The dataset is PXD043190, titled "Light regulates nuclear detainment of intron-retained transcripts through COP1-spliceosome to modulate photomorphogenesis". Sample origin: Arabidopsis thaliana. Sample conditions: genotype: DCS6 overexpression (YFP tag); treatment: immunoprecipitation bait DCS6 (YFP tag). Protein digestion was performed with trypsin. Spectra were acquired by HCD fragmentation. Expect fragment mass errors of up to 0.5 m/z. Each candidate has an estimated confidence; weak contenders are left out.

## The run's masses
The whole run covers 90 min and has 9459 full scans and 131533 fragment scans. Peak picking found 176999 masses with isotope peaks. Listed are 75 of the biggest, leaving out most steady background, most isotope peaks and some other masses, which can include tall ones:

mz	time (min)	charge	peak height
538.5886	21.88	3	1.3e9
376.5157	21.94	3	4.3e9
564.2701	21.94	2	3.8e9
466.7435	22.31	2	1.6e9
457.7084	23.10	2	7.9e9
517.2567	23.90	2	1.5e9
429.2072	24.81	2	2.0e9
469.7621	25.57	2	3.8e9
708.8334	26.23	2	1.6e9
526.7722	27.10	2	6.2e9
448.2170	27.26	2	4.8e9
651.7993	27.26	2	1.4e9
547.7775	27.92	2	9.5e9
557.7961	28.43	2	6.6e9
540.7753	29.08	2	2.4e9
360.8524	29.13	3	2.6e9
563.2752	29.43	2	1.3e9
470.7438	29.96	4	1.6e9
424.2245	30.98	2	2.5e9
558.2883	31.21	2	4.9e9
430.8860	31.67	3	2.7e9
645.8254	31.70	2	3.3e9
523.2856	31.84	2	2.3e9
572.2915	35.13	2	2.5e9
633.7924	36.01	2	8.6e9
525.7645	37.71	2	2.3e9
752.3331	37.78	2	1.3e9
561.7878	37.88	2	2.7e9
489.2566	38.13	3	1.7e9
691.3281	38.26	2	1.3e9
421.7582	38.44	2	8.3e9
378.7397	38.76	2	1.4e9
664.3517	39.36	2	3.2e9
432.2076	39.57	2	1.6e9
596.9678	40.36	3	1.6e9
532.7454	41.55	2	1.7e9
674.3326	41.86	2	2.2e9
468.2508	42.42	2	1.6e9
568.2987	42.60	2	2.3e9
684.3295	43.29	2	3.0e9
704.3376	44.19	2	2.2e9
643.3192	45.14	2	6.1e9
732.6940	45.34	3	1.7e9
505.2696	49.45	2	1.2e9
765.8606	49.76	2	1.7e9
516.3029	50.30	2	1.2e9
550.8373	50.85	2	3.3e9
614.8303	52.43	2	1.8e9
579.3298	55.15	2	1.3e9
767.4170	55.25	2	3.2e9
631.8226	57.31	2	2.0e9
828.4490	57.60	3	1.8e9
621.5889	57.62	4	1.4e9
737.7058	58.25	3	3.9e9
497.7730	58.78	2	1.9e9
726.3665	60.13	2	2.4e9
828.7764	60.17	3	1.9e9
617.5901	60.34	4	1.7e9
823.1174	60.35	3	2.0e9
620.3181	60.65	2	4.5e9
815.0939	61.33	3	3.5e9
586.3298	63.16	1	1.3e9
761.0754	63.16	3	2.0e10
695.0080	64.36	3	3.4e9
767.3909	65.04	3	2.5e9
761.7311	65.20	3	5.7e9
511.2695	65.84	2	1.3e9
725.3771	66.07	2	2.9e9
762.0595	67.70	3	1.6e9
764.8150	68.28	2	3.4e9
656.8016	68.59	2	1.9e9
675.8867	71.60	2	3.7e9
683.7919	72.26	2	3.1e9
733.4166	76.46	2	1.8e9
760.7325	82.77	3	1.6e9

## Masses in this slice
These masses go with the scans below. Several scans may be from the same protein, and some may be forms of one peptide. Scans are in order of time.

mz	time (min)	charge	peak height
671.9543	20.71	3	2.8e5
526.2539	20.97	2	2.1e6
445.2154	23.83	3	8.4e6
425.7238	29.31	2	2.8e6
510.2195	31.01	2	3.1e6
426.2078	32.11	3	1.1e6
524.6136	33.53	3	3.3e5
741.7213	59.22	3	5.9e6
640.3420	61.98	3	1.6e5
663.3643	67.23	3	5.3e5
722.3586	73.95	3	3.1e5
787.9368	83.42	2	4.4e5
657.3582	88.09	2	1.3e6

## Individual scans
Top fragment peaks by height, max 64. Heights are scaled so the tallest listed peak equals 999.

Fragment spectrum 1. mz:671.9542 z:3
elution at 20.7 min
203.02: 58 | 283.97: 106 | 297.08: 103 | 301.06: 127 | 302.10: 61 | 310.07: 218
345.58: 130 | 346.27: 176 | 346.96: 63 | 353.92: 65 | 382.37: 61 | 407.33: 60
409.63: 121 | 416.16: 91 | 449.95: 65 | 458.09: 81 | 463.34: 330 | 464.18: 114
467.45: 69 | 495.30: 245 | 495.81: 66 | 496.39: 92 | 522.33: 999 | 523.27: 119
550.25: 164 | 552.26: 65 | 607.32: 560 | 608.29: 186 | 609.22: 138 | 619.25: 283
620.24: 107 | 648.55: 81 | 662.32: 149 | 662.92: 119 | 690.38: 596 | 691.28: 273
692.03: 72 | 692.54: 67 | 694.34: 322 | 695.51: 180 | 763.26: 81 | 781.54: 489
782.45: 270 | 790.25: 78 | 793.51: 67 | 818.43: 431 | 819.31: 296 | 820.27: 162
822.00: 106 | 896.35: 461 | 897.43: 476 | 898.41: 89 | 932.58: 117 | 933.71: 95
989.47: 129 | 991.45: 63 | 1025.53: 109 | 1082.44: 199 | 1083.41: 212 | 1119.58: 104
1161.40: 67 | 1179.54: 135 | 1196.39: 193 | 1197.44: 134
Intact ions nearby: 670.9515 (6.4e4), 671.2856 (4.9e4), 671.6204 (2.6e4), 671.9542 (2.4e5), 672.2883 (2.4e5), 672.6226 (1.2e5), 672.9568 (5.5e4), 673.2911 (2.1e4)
What each peak is: [(407.33, "b3"), (409.63, "b7²⁺"), (463.34, "y5"), (464.18, "y5+i"), (495.30, "b9²⁺"), (522.33, "b4"), (523.27, "b4+i"), (550.25, "y6"), (607.32, "y7"), (608.29, "y7+i"), (619.25, "b5"), (620.24, "b5+i"), (662.32, "a6"), (662.92, "y14²⁺"), (690.38, "b6"), (691.28, "b6+i"), (694.34, "y8"), (695.51, "y8+i"), (781.54, "y9"), (782.45, "y9+i"), (818.43, "b7"), (896.35, "y10"), (932.58, "b8"), (989.47, "b9"), (1025.53, "y11"), (1082.44, "y12"), (1196.39, "y13"), (1197.44, "y13+i")]
Peptide: RYSDPAQNGEDSSGSGGSSR
P(correct): 0.99
From: Dynamin-2B (DRP2B, Q9LQ55)

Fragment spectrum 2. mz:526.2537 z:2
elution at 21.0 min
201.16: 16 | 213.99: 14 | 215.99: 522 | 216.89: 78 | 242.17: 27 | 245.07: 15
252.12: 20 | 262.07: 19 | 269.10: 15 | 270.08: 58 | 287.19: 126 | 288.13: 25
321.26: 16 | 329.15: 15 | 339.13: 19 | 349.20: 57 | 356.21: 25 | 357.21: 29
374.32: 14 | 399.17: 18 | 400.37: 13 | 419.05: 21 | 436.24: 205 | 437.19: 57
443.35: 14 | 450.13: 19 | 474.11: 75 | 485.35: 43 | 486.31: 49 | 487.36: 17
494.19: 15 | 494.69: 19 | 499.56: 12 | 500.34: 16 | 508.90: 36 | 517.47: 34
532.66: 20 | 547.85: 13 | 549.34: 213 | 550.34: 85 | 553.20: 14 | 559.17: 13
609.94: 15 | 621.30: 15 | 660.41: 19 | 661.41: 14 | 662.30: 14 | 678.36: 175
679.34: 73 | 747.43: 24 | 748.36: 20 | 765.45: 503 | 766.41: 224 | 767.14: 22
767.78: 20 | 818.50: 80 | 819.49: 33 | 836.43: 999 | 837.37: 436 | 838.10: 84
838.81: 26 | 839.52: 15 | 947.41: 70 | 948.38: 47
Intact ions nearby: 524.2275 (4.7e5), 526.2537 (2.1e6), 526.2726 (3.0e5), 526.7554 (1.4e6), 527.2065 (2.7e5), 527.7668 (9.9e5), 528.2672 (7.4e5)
What each peak is: [(215.99, "b2"), (270.08, "b3-NH3"), (287.19, "b3"), (349.20, "y3"), (356.21, "b4-H2O"), (357.21, "b4-NH3"), (436.24, "y4"), (437.19, "y4+i"), (485.35, "b5-H2O"), (486.31, "b5-NH3"), (487.36, "b5-NH3+i"), (517.47, "parent-H2O²⁺"), (549.34, "y5"), (550.34, "y5+i"), (678.36, "y6"), (679.34, "y6+i"), (747.43, "y7-H2O"), (765.45, "y7"), (766.41, "y7+i"), (818.50, "y8-H2O"), (836.43, "y8"), (837.37, "y8+i"), (947.41, "y9-NH3"), (948.38, "y9-NH3+i")]
Peptide: SQASEISSSR
P(correct): 0.99
From: Dynamin-2B (DRP2B, Q9LQ55) (or a close relative)

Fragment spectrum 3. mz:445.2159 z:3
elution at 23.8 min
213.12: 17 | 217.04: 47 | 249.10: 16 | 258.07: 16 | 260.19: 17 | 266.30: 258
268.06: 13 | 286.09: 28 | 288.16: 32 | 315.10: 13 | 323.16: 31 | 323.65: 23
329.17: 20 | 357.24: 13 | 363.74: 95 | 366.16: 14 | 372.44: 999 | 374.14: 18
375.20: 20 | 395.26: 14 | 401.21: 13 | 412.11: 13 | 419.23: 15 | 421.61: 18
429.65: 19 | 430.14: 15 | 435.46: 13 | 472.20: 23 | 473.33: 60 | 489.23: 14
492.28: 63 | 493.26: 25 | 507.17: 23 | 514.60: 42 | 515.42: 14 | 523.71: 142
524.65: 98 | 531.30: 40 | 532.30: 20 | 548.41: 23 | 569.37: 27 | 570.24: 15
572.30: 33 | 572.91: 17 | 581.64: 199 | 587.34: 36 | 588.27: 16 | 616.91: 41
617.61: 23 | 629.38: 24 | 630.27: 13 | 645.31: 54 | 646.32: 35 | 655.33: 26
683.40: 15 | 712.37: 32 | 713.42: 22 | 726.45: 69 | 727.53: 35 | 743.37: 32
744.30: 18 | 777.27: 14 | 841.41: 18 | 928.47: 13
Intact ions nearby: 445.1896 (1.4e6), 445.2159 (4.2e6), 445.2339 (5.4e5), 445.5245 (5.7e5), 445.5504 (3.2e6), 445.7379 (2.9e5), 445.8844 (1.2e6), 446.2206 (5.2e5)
What each peak is: [(266.30, "y4²⁺"), (288.16, "b3"), (372.44, "y6²⁺"), (473.33, "y8²⁺"), (523.71, "y9²⁺"), (531.30, "y4"), (581.64, "y10²⁺"), (616.91, "y11²⁺"), (629.38, "y5-NH3"), (630.27, "y5-NH3+i"), (743.37, "y6"), (744.30, "y6+i")]
Peptide: TADTSDPDSLRR
P(correct): 0.99
From: Probable mitochondrial saccharopine dehydrogenase-like oxidoreductase At5g39410 (At5g39410, Q8LGI2)

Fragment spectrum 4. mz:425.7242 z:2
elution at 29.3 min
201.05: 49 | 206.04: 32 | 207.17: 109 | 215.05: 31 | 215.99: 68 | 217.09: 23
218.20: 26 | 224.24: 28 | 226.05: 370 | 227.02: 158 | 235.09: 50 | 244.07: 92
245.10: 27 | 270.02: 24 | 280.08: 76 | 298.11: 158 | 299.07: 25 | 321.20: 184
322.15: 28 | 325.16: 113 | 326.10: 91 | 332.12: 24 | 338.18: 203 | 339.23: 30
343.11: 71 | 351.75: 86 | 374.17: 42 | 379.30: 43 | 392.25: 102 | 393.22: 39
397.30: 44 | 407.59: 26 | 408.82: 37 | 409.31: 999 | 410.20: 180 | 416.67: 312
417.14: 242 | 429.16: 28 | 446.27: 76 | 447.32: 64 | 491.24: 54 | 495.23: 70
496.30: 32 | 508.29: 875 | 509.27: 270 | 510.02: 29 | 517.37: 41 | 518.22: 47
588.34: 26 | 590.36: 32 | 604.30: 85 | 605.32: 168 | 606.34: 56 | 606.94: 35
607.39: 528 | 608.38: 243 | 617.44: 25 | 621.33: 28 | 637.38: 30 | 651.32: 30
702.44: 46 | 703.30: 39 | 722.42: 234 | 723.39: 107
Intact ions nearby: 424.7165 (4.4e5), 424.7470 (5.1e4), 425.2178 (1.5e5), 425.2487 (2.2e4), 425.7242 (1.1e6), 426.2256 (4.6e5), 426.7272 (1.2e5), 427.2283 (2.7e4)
What each peak is: [(226.05, "b2-H2O"), (244.07, "b2"), (321.20, "y2-NH3"), (325.16, "b3-H2O"), (338.18, "y2"), (343.11, "b3"), (392.25, "y3-NH3"), (393.22, "y3-NH3+i"), (409.31, "y3"), (410.20, "y3+i"), (416.67, "parent-H2O²⁺"), (491.24, "y4-NH3"), (495.23, "b5-H2O"), (508.29, "y4"), (509.27, "y4+i"), (590.36, "y5-NH3"), (607.39, "y5"), (608.38, "y5+i"), (722.42, "y6"), (723.39, "y6+i")]
Peptide: QDVVAYR
P(correct): 0.99
From: Thylakoid lumenal 17.9 kDa protein, chloroplastic (At4g24930, Q9SW33)

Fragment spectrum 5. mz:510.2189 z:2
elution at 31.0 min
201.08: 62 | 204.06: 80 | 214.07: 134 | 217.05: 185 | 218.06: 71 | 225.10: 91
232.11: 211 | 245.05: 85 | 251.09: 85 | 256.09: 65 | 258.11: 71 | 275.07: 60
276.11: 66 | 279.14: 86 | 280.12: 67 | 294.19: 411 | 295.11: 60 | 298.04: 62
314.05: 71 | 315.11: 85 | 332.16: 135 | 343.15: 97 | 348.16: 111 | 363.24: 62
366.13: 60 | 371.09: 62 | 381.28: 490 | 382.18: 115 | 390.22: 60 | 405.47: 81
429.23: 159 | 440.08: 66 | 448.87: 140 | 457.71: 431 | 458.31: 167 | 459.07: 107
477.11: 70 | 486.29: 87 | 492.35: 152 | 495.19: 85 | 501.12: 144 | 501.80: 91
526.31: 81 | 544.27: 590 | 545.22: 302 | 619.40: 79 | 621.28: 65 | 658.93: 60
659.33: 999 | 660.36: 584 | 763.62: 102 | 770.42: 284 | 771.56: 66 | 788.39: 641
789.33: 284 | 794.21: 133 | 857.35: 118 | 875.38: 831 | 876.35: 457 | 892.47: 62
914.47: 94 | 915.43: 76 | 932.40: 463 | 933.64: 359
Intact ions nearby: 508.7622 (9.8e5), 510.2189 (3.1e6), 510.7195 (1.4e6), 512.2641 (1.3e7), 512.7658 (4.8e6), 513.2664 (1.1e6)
What each peak is: [(204.06, "a3"), (214.07, "b3-H2O"), (232.11, "b3"), (276.11, "y2-H2O"), (294.19, "y2"), (343.15, "b4-H2O"), (363.24, "y3-H2O"), (381.28, "y3"), (382.18, "y3+i"), (501.12, "parent-H2O²⁺"), (526.31, "y4-H2O"), (544.27, "y4"), (621.28, "b6-H2O"), (659.33, "y5"), (788.39, "y6"), (789.33, "y6+i"), (857.35, "y7-H2O"), (875.38, "y7"), (876.35, "y7+i"), (932.40, "y8")]
Peptide: SGSEDYSFK
P(correct): 0.99
From: hypothetical protein (AT9943_LOCUS19176, A0A7G2FEQ1) (or a close relative)

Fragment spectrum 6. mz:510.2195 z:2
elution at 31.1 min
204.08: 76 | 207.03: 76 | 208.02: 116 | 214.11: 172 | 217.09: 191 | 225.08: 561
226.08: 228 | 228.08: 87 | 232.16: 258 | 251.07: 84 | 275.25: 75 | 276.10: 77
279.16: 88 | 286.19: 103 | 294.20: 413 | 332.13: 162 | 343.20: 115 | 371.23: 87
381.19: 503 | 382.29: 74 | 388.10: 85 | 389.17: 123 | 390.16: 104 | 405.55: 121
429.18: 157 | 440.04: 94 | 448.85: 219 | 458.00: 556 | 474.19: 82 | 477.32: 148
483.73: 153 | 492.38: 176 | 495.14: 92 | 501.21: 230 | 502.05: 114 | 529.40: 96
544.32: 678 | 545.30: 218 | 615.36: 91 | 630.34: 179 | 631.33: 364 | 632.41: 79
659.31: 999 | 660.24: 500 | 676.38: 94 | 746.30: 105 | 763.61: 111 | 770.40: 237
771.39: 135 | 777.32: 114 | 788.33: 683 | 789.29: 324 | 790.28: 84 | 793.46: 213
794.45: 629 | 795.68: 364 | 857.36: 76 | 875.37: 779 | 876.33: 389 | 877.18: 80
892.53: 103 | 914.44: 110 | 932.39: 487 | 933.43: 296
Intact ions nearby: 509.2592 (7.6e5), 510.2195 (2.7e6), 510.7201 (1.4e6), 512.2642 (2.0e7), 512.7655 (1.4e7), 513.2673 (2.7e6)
The same precursor as scan 5 and at about the same time. Recurring here: that scan's b3, y2, y3, y4, y5, y6, y7 and y8.
What each peak is: [(204.08, "a3"), (214.11, "b3-H2O"), (232.16, "b3"), (276.10, "y2-H2O"), (294.20, "y2"), (343.20, "b4-H2O"), (381.19, "y3"), (382.29, "y3+i"), (501.21, "parent-H2O²⁺"), (544.32, "y4"), (545.30, "y4+i"), (659.31, "y5"), (660.24, "y5+i"), (788.33, "y6"), (789.29, "y6+i"), (857.36, "y7-H2O"), (875.37, "y7"), (876.33, "y7+i"), (914.44, "y8-H2O"), (932.39, "y8"), (933.43, "y8+i")]
Peptide: SGSEDYSFK
P(correct): 0.99
From: hypothetical protein (AT9943_LOCUS19176, A0A7G2FEQ1) (or a close relative)

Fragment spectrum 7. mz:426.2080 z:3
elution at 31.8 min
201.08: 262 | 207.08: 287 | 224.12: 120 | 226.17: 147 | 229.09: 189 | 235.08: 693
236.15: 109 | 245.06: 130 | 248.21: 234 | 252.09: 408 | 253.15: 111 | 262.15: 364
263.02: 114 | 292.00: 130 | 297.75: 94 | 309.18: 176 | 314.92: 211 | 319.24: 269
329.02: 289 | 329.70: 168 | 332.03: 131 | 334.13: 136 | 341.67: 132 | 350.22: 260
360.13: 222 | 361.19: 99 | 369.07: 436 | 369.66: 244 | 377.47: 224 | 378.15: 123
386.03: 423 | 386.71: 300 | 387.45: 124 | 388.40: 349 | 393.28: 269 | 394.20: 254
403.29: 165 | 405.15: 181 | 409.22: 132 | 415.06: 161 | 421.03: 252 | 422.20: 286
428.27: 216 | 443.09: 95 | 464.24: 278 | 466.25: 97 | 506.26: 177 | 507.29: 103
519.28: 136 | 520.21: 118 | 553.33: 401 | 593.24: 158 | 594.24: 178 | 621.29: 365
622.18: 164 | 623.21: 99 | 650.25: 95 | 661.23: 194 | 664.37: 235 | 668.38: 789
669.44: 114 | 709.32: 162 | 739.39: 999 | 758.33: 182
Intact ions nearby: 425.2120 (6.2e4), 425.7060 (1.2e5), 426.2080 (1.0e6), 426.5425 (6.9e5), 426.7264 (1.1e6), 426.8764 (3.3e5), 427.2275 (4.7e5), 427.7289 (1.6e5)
What each peak is: [(224.12, "a2"), (235.08, "b2-NH3"), (245.06, "y2-NH3"), (252.09, "b2"), (262.15, "y2"), (309.18, "b3"), (386.03, "b7²⁺"), (388.40, "y10³⁺"), (393.28, "y3"), (405.15, "b4-NH3"), (422.20, "b4"), (428.27, "y7²⁺"), (506.26, "y4"), (519.28, "b5"), (621.29, "y5"), (622.18, "y5+i"), (758.33, "y6")]
Peptide: NHGLPHDLMDK
P(correct): 0.99
From: 1-aminocyclopropane-1-carboxylate oxidase 2 (ACO2, Q41931)

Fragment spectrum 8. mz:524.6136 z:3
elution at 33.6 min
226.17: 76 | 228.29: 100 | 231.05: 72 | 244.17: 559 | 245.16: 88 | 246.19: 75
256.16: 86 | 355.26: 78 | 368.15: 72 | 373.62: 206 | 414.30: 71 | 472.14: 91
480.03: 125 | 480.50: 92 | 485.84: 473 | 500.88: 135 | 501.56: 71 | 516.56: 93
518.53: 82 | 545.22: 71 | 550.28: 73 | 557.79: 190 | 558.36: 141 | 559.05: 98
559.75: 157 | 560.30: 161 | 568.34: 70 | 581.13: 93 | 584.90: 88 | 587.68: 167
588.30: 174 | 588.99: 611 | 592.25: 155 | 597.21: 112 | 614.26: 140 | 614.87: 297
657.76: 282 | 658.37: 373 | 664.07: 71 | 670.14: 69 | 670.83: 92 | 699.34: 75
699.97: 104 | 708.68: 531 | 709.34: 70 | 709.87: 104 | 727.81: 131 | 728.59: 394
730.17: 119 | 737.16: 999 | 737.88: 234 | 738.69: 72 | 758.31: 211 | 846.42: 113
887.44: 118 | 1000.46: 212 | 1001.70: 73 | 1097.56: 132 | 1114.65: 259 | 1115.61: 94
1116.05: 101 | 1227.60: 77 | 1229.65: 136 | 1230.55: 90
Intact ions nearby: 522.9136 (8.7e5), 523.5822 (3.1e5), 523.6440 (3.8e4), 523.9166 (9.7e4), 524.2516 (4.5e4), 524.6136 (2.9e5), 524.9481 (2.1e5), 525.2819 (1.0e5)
What each peak is: [(226.17, "y2-H2O"), (244.17, "y2"), (355.26, "y3-H2O"), (472.14, "b9²⁺"), (500.88, "y8²⁺"), (557.79, "y9²⁺"), (614.26, "y10²⁺"), (657.76, "y11²⁺"), (699.34, "y12-H2O²⁺"), (708.68, "y12²⁺"), (737.16, "y13²⁺"), (758.31, "y6"), (887.44, "y7"), (1000.46, "y8"), (1097.56, "y9-NH3"), (1114.65, "y9"), (1115.61, "y9+i"), (1227.60, "y10")]
Peptide: VGTSINLEKEQEPK
P(correct): 0.99
From: Golgin candidate 1 (GC1, Q8S8N9)

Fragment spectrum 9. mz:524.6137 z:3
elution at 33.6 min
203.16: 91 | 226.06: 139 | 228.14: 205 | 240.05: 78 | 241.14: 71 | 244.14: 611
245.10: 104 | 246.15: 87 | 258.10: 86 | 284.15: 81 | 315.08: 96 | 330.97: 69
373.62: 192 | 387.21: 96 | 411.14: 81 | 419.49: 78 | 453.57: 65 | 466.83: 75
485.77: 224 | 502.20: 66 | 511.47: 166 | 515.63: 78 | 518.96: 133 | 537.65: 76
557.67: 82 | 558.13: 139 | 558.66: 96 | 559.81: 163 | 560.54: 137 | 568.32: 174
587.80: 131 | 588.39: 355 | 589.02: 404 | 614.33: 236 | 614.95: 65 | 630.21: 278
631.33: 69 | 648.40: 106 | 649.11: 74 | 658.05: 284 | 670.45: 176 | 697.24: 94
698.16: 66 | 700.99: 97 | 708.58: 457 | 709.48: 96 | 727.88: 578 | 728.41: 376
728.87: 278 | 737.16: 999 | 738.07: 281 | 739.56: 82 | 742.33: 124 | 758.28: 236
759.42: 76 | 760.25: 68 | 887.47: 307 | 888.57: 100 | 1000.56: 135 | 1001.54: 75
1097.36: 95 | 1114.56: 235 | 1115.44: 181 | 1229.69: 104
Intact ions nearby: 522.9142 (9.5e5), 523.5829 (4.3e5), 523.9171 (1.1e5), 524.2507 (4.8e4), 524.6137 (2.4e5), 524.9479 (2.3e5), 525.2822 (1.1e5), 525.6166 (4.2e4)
Same precursor as scan 8 and at about the same time. The peaks in common include that scan's y7, y8, y9, y9²⁺, y10²⁺, y11²⁺, y12²⁺ and y13²⁺.
What each peak is: [(226.06, "y2-H2O"), (240.05, "b3-H2O"), (244.14, "y2"), (258.10, "b3"), (518.96, "parent-H2O³⁺"), (558.13, "y9²⁺"), (614.33, "y10²⁺"), (630.21, "y5"), (631.33, "y5+i"), (658.05, "y11²⁺"), (708.58, "y12²⁺"), (727.88, "y13-H2O²⁺"), (737.16, "y13²⁺"), (758.28, "y6"), (759.42, "y6+i"), (887.47, "y7"), (888.57, "y7+i"), (1000.56, "y8"), (1001.54, "y8+i"), (1114.56, "y9"), (1115.44, "y9+i")]
Peptide: VGTSINLEKEQEPK
P(correct): 0.99
From: Golgin candidate 1 (GC1, Q8S8N9)

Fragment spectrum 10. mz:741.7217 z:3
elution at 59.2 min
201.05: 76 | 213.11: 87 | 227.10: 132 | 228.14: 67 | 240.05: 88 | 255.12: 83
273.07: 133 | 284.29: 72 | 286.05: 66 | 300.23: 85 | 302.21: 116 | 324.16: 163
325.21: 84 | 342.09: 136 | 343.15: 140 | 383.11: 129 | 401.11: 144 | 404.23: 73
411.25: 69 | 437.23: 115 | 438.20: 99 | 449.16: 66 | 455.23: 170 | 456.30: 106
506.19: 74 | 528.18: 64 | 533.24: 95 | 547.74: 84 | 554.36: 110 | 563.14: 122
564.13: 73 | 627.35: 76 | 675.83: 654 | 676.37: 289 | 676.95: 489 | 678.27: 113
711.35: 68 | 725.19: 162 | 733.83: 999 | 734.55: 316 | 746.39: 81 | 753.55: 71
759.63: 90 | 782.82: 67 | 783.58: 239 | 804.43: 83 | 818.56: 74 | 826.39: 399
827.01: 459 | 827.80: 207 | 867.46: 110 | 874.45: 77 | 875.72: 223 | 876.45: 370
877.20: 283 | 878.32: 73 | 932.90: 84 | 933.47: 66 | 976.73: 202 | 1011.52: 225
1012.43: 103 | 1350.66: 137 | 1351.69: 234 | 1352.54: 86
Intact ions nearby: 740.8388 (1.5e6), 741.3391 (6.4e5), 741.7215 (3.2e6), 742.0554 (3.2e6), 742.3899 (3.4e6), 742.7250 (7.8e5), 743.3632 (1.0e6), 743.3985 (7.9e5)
What each peak is: [(255.12, "b3-H2O"), (273.07, "b3"), (342.09, "b4-H2O"), (343.15, "b4-NH3"), (404.23, "y3"), (455.23, "b5-H2O"), (506.19, "y8²⁺"), (533.24, "y4"), (627.35, "y10²⁺"), (675.83, "y11²⁺ or b13²⁺"), (733.83, "y12²⁺"), (759.63, "y6"), (782.82, "y13²⁺"), (826.39, "y14²⁺"), (874.45, "y7"), (876.45, "y15²⁺"), (932.90, "y16²⁺"), (1011.52, "y8"), (1012.43, "y8+i"), (1350.66, "y11")]
Peptide: GNTSLVSVDPEIHDLIEKEK
P(correct): 0.99
From: Serine hydroxymethyltransferase 4 (SHM4, O23254)

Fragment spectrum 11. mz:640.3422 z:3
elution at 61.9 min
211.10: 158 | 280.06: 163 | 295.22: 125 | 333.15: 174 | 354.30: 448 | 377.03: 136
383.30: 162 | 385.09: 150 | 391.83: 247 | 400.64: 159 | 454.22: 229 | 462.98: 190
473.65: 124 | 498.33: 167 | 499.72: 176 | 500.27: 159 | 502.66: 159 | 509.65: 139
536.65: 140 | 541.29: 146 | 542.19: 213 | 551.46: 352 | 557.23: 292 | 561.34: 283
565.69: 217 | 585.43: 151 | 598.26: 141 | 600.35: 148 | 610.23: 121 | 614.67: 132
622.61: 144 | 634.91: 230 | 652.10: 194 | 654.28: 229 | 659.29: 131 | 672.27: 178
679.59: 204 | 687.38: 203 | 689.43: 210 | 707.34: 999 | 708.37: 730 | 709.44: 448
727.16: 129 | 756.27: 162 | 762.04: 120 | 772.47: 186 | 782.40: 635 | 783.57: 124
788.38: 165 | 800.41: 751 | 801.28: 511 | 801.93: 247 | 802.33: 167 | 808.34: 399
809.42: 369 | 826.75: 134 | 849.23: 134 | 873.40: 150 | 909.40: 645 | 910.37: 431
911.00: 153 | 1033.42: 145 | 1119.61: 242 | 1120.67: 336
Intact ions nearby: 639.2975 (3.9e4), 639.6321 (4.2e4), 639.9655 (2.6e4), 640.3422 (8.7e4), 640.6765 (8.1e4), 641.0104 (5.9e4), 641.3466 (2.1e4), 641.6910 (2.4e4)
What each peak is: [(211.10, "b2"), (354.30, "y6²⁺"), (498.33, "b5"), (551.46, "y10-H2O²⁺"), (585.43, "b6"), (610.23, "y5"), (654.28, "b7-H2O"), (672.27, "b7"), (707.34, "y6"), (782.40, "b8-H2O"), (783.57, "b8-H2O+i"), (800.41, "b8"), (808.34, "y7"), (909.40, "y8"), (910.37, "y8+i"), (1119.61, "y10")]
Peptide: IPSLSSSQPLTTPFTQSK
P(correct): 0.99
From: Thylakoid lumenal 17.9 kDa protein, chloroplastic (At4g24930, Q9SW33)

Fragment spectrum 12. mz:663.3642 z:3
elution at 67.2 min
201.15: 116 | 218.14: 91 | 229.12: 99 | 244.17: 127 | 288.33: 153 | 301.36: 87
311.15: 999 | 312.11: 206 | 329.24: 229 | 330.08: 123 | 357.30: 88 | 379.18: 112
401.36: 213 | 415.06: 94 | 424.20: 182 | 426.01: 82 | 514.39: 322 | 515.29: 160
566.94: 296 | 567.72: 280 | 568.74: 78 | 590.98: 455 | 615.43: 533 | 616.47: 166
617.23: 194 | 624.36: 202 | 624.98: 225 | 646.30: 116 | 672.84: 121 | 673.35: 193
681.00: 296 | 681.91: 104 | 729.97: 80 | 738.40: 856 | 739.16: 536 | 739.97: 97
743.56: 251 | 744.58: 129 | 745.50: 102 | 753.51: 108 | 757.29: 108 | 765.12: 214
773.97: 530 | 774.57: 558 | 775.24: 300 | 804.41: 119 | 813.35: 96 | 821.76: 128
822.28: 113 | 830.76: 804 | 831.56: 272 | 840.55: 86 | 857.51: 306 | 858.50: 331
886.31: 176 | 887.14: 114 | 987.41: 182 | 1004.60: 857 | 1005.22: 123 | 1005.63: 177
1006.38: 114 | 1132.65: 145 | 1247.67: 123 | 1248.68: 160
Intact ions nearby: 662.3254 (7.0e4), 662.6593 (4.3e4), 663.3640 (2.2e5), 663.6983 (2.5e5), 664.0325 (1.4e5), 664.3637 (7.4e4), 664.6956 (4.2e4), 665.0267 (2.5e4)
What each peak is: [(201.15, "b2"), (288.33, "y2"), (311.15, "b3-H2O"), (329.24, "b3"), (401.36, "y3"), (424.20, "b4-H2O"), (514.39, "y4"), (615.43, "y5"), (616.47, "y5+i"), (624.36, "y10²⁺"), (681.00, "y11²⁺"), (743.56, "y6"), (744.58, "y6+i"), (765.12, "y13-H2O²⁺"), (773.97, "y13²⁺"), (830.76, "y14²⁺"), (840.55, "y7-NH3"), (857.51, "y7"), (1004.60, "y8"), (1132.65, "y9"), (1247.67, "y10")]
Peptide: EAQLADLDKFNQTLILR
P(correct): 0.99
From: Protein INVOLVED IN DE NOVO 2 (IDN2, Q8VZ79)

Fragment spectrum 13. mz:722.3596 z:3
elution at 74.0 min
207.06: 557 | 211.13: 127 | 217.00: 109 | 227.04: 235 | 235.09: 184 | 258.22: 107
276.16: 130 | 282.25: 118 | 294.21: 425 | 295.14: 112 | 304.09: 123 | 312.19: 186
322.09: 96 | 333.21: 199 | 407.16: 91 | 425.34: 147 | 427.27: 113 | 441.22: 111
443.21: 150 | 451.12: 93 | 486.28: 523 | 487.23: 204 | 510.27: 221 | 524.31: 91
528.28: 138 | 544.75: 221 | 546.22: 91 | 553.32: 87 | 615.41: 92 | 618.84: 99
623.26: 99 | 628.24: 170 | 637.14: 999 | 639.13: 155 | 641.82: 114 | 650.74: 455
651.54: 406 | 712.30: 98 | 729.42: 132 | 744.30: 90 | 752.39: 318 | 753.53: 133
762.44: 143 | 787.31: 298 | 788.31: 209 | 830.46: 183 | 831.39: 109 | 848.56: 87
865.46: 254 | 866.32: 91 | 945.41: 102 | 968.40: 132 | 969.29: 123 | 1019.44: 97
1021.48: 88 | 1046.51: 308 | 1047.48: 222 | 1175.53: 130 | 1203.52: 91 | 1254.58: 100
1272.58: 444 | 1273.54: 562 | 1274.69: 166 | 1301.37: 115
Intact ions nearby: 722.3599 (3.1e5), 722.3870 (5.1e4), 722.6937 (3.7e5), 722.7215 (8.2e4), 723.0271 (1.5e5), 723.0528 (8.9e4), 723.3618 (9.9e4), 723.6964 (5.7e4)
What each peak is: [(207.06, "a2"), (217.00, "b2-H2O"), (235.09, "b2"), (276.16, "y2"), (294.21, "a3"), (304.09, "b3-H2O"), (322.09, "b3"), (441.22, "a4"), (451.12, "b4-H2O"), (486.28, "y4"), (487.23, "y4+i"), (637.14, "y11²⁺"), (712.30, "y6-NH3"), (729.42, "y6"), (752.39, "a7"), (762.44, "b7-H2O"), (830.46, "y7"), (831.39, "y7+i"), (865.46, "a8"), (945.41, "y8"), (1046.51, "y9"), (1047.48, "y9+i"), (1175.53, "y10"), (1254.58, "y11-H2O"), (1272.58, "y11")]
Peptide: SFSFPLTIPETDTQDPIEK
P(correct): 0.99
From: Thylakoid lumenal 17.9 kDa protein, chloroplastic (At4g24930, Q9SW33)

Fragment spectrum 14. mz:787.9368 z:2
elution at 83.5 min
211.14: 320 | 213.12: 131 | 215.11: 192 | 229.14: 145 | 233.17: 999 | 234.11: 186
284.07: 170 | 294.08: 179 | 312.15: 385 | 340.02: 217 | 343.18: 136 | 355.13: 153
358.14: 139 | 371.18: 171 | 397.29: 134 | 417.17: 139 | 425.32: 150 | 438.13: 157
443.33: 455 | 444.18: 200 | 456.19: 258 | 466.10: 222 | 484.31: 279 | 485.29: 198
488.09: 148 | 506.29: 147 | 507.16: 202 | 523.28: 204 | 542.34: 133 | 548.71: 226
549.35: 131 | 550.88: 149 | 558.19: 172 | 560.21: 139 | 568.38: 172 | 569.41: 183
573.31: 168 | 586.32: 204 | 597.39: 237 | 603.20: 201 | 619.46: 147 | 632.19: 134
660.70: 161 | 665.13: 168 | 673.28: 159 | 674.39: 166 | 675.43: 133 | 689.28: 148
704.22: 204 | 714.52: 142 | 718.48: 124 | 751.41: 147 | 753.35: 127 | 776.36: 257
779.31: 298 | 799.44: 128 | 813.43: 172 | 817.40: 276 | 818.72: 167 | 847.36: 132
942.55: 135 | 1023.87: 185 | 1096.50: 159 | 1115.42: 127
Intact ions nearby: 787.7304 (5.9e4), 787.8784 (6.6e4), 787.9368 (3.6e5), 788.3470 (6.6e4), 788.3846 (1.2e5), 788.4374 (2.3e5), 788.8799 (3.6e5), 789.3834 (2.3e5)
What each peak is: [(233.17, "y2"), (355.13, "b4"), (425.32, "y4-H2O"), (443.33, "y4"), (456.19, "a5"), (484.31, "b5"), (569.41, "a6"), (597.39, "b6"), (799.44, "b8-H2O"), (817.40, "b8")]
Peptide: ISGPEIGYITTPITL
P(correct): 0.85
Also possible: none of these (0.15)
From: Probable mitochondrial saccharopine dehydrogenase-like oxidoreductase At5g39410 (At5g39410, Q8LGI2)

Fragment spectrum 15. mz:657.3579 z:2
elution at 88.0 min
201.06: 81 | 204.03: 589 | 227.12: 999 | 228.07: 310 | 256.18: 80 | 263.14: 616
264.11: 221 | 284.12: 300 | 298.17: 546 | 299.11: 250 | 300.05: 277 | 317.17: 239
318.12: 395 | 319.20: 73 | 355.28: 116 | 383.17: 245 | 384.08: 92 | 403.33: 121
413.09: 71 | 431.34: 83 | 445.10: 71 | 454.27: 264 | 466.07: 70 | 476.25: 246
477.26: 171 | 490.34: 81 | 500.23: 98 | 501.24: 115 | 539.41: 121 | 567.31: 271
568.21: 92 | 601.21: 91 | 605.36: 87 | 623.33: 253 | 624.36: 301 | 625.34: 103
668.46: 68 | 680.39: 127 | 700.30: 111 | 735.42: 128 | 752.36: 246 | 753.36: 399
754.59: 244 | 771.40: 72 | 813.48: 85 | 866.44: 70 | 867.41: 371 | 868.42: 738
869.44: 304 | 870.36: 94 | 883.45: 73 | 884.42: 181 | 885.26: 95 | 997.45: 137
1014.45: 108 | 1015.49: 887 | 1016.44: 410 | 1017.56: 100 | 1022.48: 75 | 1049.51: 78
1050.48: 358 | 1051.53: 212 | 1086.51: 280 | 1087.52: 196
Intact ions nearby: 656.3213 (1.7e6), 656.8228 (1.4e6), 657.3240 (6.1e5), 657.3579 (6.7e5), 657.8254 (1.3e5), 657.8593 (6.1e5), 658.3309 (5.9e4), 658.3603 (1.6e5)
What each peak is: [(204.03, "y2"), (300.05, "b3-H2O"), (317.17, "y3"), (318.12, "b3"), (403.33, "a4"), (431.34, "b4"), (500.23, "a5"), (501.24, "y5"), (813.48, "b7"), (883.45, "y8"), (884.42, "b8"), (885.26, "b8+i"), (997.45, "b9")]
Peptide: TTDIPWVALIGQ
P(correct): 0.50
Also possible: none of these (0.50)
From: Dynamin-2B (DRP2B, Q9LQ55), if the peptide is right

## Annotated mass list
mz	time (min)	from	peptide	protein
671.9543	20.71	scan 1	RYSDPAQNGEDSSGSGGSSR	DRP2B
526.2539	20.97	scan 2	SQASEISSSR	DRP2B (or a close relative)
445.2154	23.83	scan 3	TADTSDPDSLRR	At5g39410
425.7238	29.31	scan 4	QDVVAYR	At4g24930
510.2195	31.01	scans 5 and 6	SGSEDYSFK	hypothetical protein (A0A7G2FEQ1) (or a close relative)
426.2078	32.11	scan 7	NHGLPHDLMDK	ACO2
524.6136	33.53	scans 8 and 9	VGTSINLEKEQEPK	GC1
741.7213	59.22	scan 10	GNTSLVSVDPEIHDLIEKEK	SHM4
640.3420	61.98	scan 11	IPSLSSSQPLTTPFTQSK	At4g24930
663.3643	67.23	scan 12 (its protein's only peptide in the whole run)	EAQLADLDKFNQTLILR	IDN2 (rests on one peptide)
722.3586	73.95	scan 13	SFSFPLTIPETDTQDPIEK	At4g24930
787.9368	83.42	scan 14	ISGPEIGYITTPITL	At5g39410
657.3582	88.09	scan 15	TTDIPWVALIGQ (uncertain)	DRP2B, if the peptide is right

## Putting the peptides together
- Scans 1 and 2: 2 peptides of Dynamin-2B (DRP2B, Q9LQ55). These scans cover residues 175-184 and 881-900 of its 920 residues. 1 of the peptides could also come from a close relative. Scan 15 may belong here too.
- Scans 3 and 14: 2 peptides of Probable mitochondrial saccharopine dehydrogenase-like oxidoreductase At5g39410 (At5g39410, Q8LGI2). These scans cover residues 76-87 and 388-402 of its 454 residues.
- Scans 4, 11 and 13: 3 peptides of Thylakoid lumenal 17.9 kDa protein, chloroplastic (At4g24930, Q9SW33). These scans cover residues 64-81, 111-129 and 175-181 of its 225 residues.